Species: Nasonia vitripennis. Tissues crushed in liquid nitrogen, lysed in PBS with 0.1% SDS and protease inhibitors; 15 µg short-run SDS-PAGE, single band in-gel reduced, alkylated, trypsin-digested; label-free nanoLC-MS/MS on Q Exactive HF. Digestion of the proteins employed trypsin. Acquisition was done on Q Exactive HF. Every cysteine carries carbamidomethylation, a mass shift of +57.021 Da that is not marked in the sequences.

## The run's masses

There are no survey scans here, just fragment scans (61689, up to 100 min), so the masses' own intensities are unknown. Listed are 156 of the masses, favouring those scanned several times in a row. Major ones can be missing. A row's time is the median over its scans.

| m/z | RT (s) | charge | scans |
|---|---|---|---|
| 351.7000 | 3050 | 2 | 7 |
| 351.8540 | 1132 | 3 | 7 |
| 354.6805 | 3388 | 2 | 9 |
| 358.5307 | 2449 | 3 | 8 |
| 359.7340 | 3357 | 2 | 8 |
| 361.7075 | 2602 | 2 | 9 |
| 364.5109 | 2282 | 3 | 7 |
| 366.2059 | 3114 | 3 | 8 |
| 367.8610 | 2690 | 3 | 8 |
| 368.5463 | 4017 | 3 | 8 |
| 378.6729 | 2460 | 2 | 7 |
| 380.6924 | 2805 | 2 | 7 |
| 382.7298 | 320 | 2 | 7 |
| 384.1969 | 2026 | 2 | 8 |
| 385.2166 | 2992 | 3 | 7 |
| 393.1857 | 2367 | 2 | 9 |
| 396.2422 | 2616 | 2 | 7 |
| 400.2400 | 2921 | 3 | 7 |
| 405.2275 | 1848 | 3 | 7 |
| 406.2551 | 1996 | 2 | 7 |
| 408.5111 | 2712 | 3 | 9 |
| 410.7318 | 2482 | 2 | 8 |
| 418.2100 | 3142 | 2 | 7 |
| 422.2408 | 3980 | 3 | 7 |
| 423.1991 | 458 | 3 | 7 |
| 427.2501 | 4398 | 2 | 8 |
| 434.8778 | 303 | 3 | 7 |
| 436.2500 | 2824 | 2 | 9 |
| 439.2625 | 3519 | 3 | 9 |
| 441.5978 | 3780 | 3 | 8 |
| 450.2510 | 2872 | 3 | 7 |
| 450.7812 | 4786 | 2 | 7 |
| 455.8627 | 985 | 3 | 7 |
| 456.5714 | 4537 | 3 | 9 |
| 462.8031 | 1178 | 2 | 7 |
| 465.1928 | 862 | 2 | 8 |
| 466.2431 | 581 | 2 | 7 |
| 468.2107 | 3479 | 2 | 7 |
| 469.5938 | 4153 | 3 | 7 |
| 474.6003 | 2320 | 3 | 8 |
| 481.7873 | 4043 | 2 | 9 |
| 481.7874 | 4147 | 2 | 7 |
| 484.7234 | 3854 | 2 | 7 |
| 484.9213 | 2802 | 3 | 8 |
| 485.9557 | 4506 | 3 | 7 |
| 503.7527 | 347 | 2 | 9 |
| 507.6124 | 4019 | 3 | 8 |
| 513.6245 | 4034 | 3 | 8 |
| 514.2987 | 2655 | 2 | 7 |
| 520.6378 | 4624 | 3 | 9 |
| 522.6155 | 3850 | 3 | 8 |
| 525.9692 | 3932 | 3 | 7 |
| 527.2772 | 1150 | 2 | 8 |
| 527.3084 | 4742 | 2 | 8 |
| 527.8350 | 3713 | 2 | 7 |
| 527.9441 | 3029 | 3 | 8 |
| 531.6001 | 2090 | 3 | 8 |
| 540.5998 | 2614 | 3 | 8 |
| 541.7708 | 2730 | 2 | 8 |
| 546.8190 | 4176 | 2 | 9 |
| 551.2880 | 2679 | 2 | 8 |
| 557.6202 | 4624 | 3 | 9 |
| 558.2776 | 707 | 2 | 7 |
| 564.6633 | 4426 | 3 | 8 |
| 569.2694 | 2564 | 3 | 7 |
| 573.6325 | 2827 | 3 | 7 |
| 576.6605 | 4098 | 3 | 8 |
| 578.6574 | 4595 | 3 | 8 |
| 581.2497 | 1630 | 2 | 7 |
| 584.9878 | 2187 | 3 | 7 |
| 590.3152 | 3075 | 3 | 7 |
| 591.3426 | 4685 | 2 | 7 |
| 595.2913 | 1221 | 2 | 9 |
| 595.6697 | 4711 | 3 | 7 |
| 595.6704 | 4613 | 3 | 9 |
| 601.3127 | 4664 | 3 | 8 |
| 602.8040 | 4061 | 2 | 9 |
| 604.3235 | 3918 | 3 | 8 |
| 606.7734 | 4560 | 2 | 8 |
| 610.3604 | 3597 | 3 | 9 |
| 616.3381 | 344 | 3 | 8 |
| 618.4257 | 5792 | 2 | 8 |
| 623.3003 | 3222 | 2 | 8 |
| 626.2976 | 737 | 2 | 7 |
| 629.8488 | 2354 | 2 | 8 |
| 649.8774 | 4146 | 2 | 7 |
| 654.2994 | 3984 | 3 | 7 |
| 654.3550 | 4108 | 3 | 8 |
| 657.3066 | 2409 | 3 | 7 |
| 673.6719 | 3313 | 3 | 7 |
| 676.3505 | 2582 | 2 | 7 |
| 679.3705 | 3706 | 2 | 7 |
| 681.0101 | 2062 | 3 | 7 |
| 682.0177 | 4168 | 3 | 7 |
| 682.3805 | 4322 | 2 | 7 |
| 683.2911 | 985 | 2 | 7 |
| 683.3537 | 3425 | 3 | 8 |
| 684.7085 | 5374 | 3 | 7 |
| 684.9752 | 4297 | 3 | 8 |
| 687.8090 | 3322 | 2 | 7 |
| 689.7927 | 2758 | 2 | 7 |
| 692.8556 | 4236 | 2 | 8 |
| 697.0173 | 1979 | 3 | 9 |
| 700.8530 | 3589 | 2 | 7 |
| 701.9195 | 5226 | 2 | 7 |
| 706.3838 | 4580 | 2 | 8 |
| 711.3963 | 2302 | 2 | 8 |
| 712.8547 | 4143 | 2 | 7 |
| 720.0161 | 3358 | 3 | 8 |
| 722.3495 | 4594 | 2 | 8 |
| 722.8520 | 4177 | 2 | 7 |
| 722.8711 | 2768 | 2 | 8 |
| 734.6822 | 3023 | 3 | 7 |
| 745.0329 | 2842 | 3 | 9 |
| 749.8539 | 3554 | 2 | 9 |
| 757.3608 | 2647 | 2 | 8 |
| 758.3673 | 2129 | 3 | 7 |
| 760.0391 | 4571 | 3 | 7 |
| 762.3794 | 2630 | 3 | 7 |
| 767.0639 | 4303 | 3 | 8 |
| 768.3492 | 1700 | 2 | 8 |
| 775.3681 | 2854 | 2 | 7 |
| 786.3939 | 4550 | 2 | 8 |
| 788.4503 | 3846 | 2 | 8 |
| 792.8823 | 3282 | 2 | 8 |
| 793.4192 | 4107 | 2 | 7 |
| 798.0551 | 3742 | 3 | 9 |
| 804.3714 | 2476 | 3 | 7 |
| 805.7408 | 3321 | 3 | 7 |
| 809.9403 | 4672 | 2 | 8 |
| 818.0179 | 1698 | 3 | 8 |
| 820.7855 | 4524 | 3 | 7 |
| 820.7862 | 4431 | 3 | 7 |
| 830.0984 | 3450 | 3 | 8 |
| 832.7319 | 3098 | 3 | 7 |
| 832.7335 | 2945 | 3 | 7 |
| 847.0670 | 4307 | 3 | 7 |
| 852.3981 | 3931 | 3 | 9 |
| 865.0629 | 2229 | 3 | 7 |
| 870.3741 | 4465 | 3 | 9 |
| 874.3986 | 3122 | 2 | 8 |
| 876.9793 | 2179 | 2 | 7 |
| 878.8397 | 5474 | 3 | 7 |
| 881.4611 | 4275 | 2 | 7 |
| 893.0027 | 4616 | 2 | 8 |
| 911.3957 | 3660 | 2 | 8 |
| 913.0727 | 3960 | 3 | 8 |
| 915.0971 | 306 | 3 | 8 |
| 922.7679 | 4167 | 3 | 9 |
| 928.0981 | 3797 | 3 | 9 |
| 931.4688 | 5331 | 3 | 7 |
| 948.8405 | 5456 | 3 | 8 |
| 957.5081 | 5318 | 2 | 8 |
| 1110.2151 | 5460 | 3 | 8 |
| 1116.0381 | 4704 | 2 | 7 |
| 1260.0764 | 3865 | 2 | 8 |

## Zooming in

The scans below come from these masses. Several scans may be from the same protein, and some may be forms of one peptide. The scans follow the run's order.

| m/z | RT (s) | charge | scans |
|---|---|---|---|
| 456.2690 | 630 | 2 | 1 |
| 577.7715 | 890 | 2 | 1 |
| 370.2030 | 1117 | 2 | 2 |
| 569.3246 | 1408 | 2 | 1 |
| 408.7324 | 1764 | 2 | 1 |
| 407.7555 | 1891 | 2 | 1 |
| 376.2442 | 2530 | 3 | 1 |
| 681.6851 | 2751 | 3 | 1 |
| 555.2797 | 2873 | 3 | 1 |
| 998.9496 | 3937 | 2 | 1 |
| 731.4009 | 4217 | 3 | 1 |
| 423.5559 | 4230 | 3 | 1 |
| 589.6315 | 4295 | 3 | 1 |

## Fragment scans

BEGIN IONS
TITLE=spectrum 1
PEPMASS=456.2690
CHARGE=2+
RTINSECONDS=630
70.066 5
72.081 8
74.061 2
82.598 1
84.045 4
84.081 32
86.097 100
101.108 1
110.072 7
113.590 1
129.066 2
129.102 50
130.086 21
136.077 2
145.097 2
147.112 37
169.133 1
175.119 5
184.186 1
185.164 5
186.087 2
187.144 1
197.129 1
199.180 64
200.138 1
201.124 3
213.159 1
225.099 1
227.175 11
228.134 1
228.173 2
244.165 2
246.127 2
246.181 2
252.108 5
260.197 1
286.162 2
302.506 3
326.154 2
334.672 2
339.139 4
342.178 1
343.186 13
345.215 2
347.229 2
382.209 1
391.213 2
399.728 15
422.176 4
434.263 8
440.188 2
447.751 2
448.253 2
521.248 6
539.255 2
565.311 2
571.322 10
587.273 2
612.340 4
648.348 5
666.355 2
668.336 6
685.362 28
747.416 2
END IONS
Best hit: LINHSTVK, 99%
Protein: leucine--tRNA ligase (A0A7M7Q8K4)
Explained peaks: imm. L/I = 86.10 | a(2) = 199.18 | y(1)-18 = 129.10 | y(1) = 147.11 | imm. K-17 = 84.08 | y(6) = 685.36 | y(1)-17 = 130.09 | y(7)^2 = 399.73 | y(6)^2 = 343.19 | b(2) = 227.18 | y(5) = 571.32 | y(4) = 434.26 | imm. V = 72.08 | imm. H = 110.07 | y(6)-17 = 668.34 | b(6)-18 = 648.35 | internal-NH = 252.11 | internal-NHS = 339.14 | internal-TV = 201.12 | internal-NHST = 440.19 | y(3) = 347.23 | y(2)-18 = 228.17 | y(2) = 246.18 | b(6) = 666.36 | imm. T = 74.06 | y(6)-17^2 = 334.67 | b(7)-18 = 747.42 | precursor-17^2 isotope = 448.25 | precursor-17^2 = 447.75 | b(5) = 565.31 | y(7)-17^2 = 391.21 | y(5)^2 = 286.16 | internal-IN = 228.13 | internal-HS = 225.10 | imm. K = 101.11 | internal-IN-28 = 200.14

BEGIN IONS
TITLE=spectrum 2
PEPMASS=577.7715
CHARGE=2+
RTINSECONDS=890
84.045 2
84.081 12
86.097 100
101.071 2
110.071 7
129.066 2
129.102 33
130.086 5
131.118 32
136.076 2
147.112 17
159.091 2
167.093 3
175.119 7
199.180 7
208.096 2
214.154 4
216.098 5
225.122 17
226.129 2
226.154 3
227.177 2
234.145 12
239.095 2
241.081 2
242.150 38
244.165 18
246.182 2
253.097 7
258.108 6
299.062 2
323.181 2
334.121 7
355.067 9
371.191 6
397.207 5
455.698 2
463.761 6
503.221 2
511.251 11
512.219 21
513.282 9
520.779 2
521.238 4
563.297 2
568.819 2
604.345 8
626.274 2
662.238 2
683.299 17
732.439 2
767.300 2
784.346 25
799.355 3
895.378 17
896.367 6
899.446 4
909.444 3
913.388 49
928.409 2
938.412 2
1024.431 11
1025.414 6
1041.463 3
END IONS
Best hit: IQETGDNYSK, 99%
Protein: leucine--tRNA ligase (A0A7M7Q8K4)
Explained peaks: imm. L/I = 86.10 | y(8) = 913.39 | b(2) = 242.15 | y(1)-18 = 129.10 | y(7) = 784.35 | y(9)-18^2 = 512.22 | y(6) = 683.30 | y(1) = 147.11 | y(8)-18 = 895.38 | b(2)-17 = 225.12 | imm. K-17 = 84.08 | y(2) = 234.15 | y(4) = 511.25 | internal-QE = 258.11 | y(8)-17 = 896.37 | b(3) = 371.19 | y(1)-17 = 130.09 | y(3) = 397.21 | a(2) = 214.15 | y(5) = 626.27 | imm. E-18 = 84.05 | imm. Y = 136.08 | imm. Q = 101.07

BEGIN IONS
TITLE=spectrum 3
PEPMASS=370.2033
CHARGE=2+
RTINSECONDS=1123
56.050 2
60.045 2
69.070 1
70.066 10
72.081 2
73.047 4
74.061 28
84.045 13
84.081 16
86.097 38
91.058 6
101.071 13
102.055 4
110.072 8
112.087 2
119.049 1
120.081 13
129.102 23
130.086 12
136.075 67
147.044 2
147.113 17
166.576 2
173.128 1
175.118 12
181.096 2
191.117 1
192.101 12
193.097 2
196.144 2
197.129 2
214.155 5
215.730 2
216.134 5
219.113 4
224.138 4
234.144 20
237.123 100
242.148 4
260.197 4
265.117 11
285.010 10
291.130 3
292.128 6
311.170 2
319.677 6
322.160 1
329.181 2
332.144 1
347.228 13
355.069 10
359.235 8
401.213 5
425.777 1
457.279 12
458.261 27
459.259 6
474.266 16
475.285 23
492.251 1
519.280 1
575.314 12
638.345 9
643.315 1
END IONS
Best hit: TYGLGTK, 85% or none of these, 15%
Protein: leucine--tRNA ligase (A0A7M7Q8K4)
Explained peaks: a(2) = 237.12 | imm. Y = 136.08 | imm. L/I = 86.10 | a(1) = 74.06 | y(5)-17 = 458.26 | y(1)-18 = 129.10 | y(5) = 475.29 | y(1) = 147.11 | imm. K-17 = 84.08 | y(5)-18 = 457.28 | y(1)-17 = 130.09 | b(2) = 265.12 | y(6) = 638.35 | y(6)^2 = 319.68 | internal-GLGT = 329.18 | y(6)-17^2 = 311.17 | b(5) = 492.25

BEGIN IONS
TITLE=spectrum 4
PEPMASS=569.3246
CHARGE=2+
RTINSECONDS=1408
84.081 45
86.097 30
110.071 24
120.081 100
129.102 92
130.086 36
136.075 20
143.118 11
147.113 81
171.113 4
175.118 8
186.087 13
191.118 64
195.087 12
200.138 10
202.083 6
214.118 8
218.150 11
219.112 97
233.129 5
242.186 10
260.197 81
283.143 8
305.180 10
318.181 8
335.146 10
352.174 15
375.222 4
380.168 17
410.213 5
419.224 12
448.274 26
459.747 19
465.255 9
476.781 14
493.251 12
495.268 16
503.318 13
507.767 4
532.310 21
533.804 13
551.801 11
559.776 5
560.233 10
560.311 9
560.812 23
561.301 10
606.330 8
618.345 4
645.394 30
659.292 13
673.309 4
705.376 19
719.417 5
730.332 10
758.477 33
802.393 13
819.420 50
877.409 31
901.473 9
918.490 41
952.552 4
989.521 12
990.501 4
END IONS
Best hit: ANGHLLLNSAK, 99%
Protein: leucine--tRNA ligase (A0A7M7Q8K4)
Explained peaks: y(1)-18 = 129.10 | y(1) = 147.11 | imm. K-17 = 84.08 | y(1)-17 = 130.09 | y(7) = 758.48 | imm. L/I = 86.10 | y(6) = 645.39 | y(8)^2 = 448.27 | imm. H = 110.07 | precursor-17^2 = 560.81 | y(5) = 532.31 | b(4) = 380.17 | a(4) = 352.17 | y(9)^2 = 476.78 | y(10)^2 = 533.80 | b(2) = 186.09 | b(5) = 493.25 | y(4) = 419.22 | y(2) = 218.15 | y(3) = 305.18 | y(2)-18 = 200.14 | a(5) = 465.26 | precursor-18^2 = 560.31 | b(6) = 606.33 | b(7) = 719.42 | y(9) = 952.55

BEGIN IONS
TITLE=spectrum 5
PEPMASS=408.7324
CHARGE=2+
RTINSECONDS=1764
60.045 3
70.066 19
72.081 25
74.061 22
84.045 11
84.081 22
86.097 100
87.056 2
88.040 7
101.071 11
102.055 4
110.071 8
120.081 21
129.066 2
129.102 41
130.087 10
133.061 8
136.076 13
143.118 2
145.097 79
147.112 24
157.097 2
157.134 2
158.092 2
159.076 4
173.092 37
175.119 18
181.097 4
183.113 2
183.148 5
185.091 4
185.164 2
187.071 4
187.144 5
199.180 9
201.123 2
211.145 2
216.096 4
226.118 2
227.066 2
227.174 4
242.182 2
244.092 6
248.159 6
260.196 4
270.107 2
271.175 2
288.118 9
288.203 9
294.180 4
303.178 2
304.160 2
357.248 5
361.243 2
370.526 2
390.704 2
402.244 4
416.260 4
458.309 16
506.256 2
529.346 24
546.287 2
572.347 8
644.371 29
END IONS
Best hit: TADAGILR, 99%
Protein: leucine--tRNA ligase (A0A7M7Q8K4)
Explained peaks: imm. L/I = 86.10 | a(2) = 145.10 | b(2) = 173.09 | y(6) = 644.37 | y(5) = 529.35 | a(1) = 74.06 | y(1) = 175.12 | y(4) = 458.31 | internal-AG-28 = 101.07 | internal-IL-28 = 199.18 | y(2) = 288.20 | b(3) = 288.12 | imm. D = 88.04 | internal-DAG = 244.09 | internal-AD = 187.07 | internal-AD-28 = 159.08 | internal-IL = 227.17 | b(3)-18 = 270.11 | y(2)-17 = 271.18 | internal-AG = 129.07 | y(1)-17 = 158.09

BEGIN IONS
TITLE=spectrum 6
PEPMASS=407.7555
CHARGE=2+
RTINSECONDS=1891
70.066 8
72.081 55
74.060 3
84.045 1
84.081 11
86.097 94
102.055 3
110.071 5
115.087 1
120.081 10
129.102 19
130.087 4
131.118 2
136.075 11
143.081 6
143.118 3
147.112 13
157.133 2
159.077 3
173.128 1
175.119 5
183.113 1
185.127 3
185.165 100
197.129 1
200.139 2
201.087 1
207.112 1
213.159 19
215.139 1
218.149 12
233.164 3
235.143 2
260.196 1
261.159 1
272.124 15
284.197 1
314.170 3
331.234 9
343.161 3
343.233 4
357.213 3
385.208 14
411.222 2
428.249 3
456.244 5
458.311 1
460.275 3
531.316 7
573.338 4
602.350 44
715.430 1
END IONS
Best hit: VIAAELAK, 99%
Protein: leucine--tRNA ligase (A0A7M7Q8K4)
Explained peaks: a(2) = 185.17 | imm. L/I = 86.10 | imm. V = 72.08 | y(6) = 602.35 | y(1)-18 = 129.10 | b(2) = 213.16 | internal-AAE = 272.12 | internal-IAAE = 385.21 | y(1) = 147.11 | y(2) = 218.15 | imm. K-17 = 84.08 | y(3) = 331.23 | y(5) = 531.32 | internal-AA = 143.08 | y(1)-17 = 130.09 | internal-AEL = 314.17 | internal-IA = 185.13 | y(4) = 460.28 | imm. E = 102.06 | internal-IA-28 = 157.13 | y(2)-18 = 200.14 | internal-AA-28 = 115.09 | b(3) = 284.20 | imm. E-18 = 84.05 | y(7) = 715.43 | internal-AE = 201.09

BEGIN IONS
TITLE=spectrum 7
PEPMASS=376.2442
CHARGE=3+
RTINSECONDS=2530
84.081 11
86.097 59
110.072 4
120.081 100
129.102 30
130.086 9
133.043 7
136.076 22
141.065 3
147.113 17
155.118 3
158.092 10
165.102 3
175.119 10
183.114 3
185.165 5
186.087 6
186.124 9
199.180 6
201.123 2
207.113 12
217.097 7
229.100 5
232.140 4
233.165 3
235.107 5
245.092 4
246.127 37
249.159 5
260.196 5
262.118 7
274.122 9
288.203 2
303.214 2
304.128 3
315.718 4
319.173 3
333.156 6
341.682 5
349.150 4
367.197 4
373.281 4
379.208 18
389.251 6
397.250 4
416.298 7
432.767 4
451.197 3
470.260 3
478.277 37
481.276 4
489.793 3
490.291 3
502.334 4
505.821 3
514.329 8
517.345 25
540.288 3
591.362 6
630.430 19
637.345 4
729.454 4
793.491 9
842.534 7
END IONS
Best hit: VGKINEILIK, 99%
Protein: leucine--tRNA ligase (A0A7M7Q8K4)
Explained peaks: imm. L/I = 86.10 | a(2) = 129.10 | y(1) = 147.11 | imm. K-17 = 84.08 | y(1)-17 = 130.09 | y(9)^2 = 514.33 | y(7) = 842.53 | y(2) = 260.20 | y(6) = 729.45 | y(3) = 373.28 | y(9)-17^2 = 505.82 | internal-INEI = 470.26
Probably co-isolated: FNAYITLRK, 3+, precursor 375.88. Ions: b(2) = 262.12 | y(2) = 303.21 | b(3) = 333.16 | y(3) = 416.30 | y(4) = 517.35 | y(5) = 630.43 | y(6) = 793.49

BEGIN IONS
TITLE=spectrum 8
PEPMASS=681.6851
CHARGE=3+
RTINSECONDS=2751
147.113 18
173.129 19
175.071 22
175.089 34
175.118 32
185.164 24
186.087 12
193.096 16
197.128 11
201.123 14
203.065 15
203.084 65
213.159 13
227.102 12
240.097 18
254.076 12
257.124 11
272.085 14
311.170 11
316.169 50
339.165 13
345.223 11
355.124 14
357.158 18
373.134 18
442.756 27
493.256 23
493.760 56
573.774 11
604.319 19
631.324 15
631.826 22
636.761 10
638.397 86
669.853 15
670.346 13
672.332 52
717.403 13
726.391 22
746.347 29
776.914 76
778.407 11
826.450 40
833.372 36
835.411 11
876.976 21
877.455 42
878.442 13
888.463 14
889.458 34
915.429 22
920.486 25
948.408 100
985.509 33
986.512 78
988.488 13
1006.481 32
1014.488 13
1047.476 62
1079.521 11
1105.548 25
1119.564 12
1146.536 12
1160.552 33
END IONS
Best hit: DSSTVTLYRHEDPVLGPR picked at isotope +1, 99%
Protein: leucine--tRNA ligase (A0A7M7Q8K4)
Explained peaks: y(6) = 638.40 | y(13)^2 = 776.91 | y(14)^2 = 826.45 | y(1) = 175.12 | b(9)-17 = 1006.48 | y(16)^2 = 920.49 | a(2) = 175.07 | y(12)^2 = 726.39 | y(15)^2 = 876.98 | b(4)-18 = 373.13 | y(11)^2 = 669.85 | b(2) = 203.07 | b(3)-18 = 272.09

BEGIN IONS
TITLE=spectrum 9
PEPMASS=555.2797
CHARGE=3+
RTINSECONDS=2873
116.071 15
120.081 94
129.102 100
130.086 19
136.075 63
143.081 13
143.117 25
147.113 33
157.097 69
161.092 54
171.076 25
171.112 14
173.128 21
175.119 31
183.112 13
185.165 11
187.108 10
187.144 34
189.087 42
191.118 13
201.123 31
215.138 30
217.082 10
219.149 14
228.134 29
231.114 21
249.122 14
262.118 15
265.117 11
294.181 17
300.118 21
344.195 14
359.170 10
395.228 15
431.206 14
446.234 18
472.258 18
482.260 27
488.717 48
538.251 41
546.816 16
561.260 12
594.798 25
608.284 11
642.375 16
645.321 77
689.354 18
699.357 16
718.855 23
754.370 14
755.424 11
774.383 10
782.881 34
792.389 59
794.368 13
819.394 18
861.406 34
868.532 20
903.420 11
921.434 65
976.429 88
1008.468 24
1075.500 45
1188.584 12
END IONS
Best hit: not identified
A peptide near this m/z would explain some peaks: TSEFYSTFK, 2+, precursor 555.26. Ions: y(1) = 147.11 | b(2) = 189.09 | y(2) = 294.18 | y(3) = 395.23 | y(4) = 482.26 | y(5) = 645.32 | y(6) = 792.39 | y(7) = 921.43 | y(8) = 1008.47

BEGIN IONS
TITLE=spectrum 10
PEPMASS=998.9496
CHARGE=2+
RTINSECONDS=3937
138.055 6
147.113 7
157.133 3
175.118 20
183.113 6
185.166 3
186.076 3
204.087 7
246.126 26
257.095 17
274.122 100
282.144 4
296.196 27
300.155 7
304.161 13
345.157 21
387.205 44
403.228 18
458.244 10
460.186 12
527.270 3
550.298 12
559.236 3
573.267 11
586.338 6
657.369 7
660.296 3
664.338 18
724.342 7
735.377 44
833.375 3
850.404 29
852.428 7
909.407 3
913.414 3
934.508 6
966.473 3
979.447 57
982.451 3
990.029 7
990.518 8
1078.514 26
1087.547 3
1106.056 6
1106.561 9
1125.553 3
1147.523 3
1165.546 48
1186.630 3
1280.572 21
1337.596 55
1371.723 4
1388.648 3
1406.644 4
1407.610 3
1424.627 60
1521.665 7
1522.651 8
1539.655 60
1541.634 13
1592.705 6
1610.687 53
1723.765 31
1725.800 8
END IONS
Best hit: LCLADSGDSVEDANFVER, 99%
Protein: leucine--tRNA ligase (A0A7M7Q8K4)
Explained peaks: b(2) = 274.12 | y(13) = 1424.63 | y(14) = 1539.66 | y(8) = 979.45 | y(12) = 1337.60 | y(15) = 1610.69 | y(10) = 1165.55 | y(6) = 735.38 | b(3) = 387.21 | y(16) = 1723.77 | y(7) = 850.40 | y(9) = 1078.51 | a(2) = 246.13 | y(11) = 1280.57 | internal-CLA = 345.16 | y(1) = 175.12 | y(3) = 403.23 | y(5) = 664.34 | y(2) = 304.16 | internal-CLAD = 460.19 | y(4) = 550.30 | b(5) = 573.27 | b(4) = 458.24 | internal-LAD = 300.16 | y(13)-17 = 1407.61 | b(6) = 660.30 | y(7)-17 = 833.38

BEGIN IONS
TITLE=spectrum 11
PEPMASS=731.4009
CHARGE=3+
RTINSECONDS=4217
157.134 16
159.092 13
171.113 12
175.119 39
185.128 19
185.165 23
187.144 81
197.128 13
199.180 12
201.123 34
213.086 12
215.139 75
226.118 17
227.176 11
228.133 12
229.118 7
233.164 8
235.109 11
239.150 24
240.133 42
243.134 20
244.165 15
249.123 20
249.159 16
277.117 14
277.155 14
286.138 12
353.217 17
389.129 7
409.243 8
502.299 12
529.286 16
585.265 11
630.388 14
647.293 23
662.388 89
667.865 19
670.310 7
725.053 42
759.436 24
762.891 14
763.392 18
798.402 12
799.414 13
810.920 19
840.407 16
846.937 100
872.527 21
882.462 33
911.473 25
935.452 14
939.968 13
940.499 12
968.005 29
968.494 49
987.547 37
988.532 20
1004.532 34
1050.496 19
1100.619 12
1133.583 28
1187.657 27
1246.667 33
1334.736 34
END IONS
Best hit: QKLSDDAVFSLDLEKEVVR picked at isotope +1, 85% or none of these, 15%
Protein: leucine--tRNA ligase (A0A7M7Q8K4)
Explained peaks: precursor-18^3 = 725.05 | b(2)-17 = 240.13 | y(1) = 175.12 | y(8) = 987.55 | y(11) = 1334.74 | y(17)^2 = 968.01 | y(10) = 1187.66 | y(16)^2 = 911.47 | y(6) = 759.44 | b(2)-18 = 239.15 | y(7) = 872.53 | y(11)^2 = 667.87 | b(3)-17 = 353.22 | b(8)-17 = 840.41 | y(5) = 630.39 | y(4) = 502.30 | y(9) = 1100.62 | internal-DAV = 286.14 | b(6)-17 = 670.31 | internal-SDDA = 389.13

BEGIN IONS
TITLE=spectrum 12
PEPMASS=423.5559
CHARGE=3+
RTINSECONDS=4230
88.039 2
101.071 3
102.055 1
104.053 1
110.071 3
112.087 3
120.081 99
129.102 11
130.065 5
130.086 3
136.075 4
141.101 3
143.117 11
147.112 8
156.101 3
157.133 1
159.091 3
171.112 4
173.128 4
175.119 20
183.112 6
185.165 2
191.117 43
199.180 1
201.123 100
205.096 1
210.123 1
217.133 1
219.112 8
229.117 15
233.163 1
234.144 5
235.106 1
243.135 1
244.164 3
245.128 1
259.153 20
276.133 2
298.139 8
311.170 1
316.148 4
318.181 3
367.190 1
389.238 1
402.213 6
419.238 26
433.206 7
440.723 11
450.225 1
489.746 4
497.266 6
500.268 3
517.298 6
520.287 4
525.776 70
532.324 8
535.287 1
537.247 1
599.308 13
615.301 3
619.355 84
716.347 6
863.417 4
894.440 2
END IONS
Best hit: AFGLFTDWRR, 99%
Protein: leucine--tRNA ligase (A0A7M7Q8K4)
Explained peaks: imm. F = 120.08 | y(8)^2 = 525.78 | a(2) = 191.12 | y(1) = 175.12 | y(3)^2 = 259.15 | y(9)^2 = 599.31 | y(6)^2 = 440.72 | internal-GL-28 = 143.12 | b(2) = 219.11 | y(5)-17 = 716.35 | y(3) = 517.30 | y(7)^2 = 497.27 | y(6)-17 = 863.42 | internal-GL = 171.11 | imm. W = 159.09 | internal-FGL = 318.18 | y(3)-17 = 500.27 | imm. R-17 = 112.09 | y(4)-17 = 615.30 | imm. D = 88.04 | b(3) = 276.13 | y(5)^2 = 367.19 | internal-FG = 205.10
Probably co-isolated: DISLPFR, 2+, precursor 424.24. Ions: b(2) = 229.12 | b(3) = 316.15 | y(3) = 419.24 | y(4) = 532.32 | y(5) = 619.36

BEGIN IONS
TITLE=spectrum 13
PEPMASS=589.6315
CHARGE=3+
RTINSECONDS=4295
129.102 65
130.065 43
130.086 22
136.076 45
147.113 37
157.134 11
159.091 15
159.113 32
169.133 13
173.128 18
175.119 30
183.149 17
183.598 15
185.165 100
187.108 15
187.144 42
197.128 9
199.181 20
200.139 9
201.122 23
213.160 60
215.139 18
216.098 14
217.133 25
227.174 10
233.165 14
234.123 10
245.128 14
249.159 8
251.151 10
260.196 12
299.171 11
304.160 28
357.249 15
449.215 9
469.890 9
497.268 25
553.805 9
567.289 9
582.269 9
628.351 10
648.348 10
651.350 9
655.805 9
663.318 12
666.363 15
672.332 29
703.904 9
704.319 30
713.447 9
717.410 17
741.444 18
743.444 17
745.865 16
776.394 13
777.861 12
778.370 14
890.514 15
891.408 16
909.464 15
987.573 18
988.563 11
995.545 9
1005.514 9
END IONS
Best hit: VLFPFGFHCTGM[Oxidation]PIK, 99%
Protein: leucine--tRNA ligase (A0A7M7Q8K4)
Explained peaks: a(2) = 185.17 | y(1)-18 = 129.10 | b(2) = 213.16 | y(1) = 147.11 | y(1)-17 = 130.09 | y(13)-64^2 = 745.87 | y(3) = 357.25 | y(13)^2 = 777.86 | y(2) = 260.20 | y(11)^2 = 655.81 | internal-FPFG = 449.22 | y(10)^2 = 582.27 | y(12)^3 = 469.89

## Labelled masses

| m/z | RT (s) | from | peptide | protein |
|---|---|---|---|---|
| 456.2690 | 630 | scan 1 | LINHSTVK | leucine--tRNA ligase (A0A7M7Q8K4) |
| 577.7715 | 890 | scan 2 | IQETGDNYSK | leucine--tRNA ligase (A0A7M7Q8K4) |
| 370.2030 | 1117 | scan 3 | TYGLGTK | leucine--tRNA ligase (A0A7M7Q8K4) |
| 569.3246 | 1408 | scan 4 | ANGHLLLNSAK | leucine--tRNA ligase (A0A7M7Q8K4) |
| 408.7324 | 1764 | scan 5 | TADAGILR | leucine--tRNA ligase (A0A7M7Q8K4) |
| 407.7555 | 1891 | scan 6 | VIAAELAK | leucine--tRNA ligase (A0A7M7Q8K4) |
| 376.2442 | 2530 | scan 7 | VGKINEILIK | leucine--tRNA ligase (A0A7M7Q8K4) |
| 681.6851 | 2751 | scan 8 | DSSTVTLYRHEDPVLGPR picked at isotope +1 | leucine--tRNA ligase (A0A7M7Q8K4) |
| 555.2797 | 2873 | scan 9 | unknown | - |
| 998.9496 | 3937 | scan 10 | LCLADSGDSVEDANFVER | leucine--tRNA ligase (A0A7M7Q8K4) |
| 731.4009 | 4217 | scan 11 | QKLSDDAVFSLDLEKEVVR picked at isotope +1 | leucine--tRNA ligase (A0A7M7Q8K4) |
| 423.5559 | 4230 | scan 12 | AFGLFTDWRR | leucine--tRNA ligase (A0A7M7Q8K4) |
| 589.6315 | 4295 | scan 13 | VLFPFGFHCTGM[Oxidation]PIK | leucine--tRNA ligase (A0A7M7Q8K4) |

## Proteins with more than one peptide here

- Scans 1, 2, 3, 4, 5, 6, 7, 8, 10, 11, 12 and 13: 12 peptides of leucine--tRNA ligase (A0A7M7Q8K4). These scans cover residues 87-101, 195-204, 578-584, 711-721, 746-771, 811-820, 895-904, 920-927, 980-987, 1117-1134 and 1146-1164 of its 1184 residues.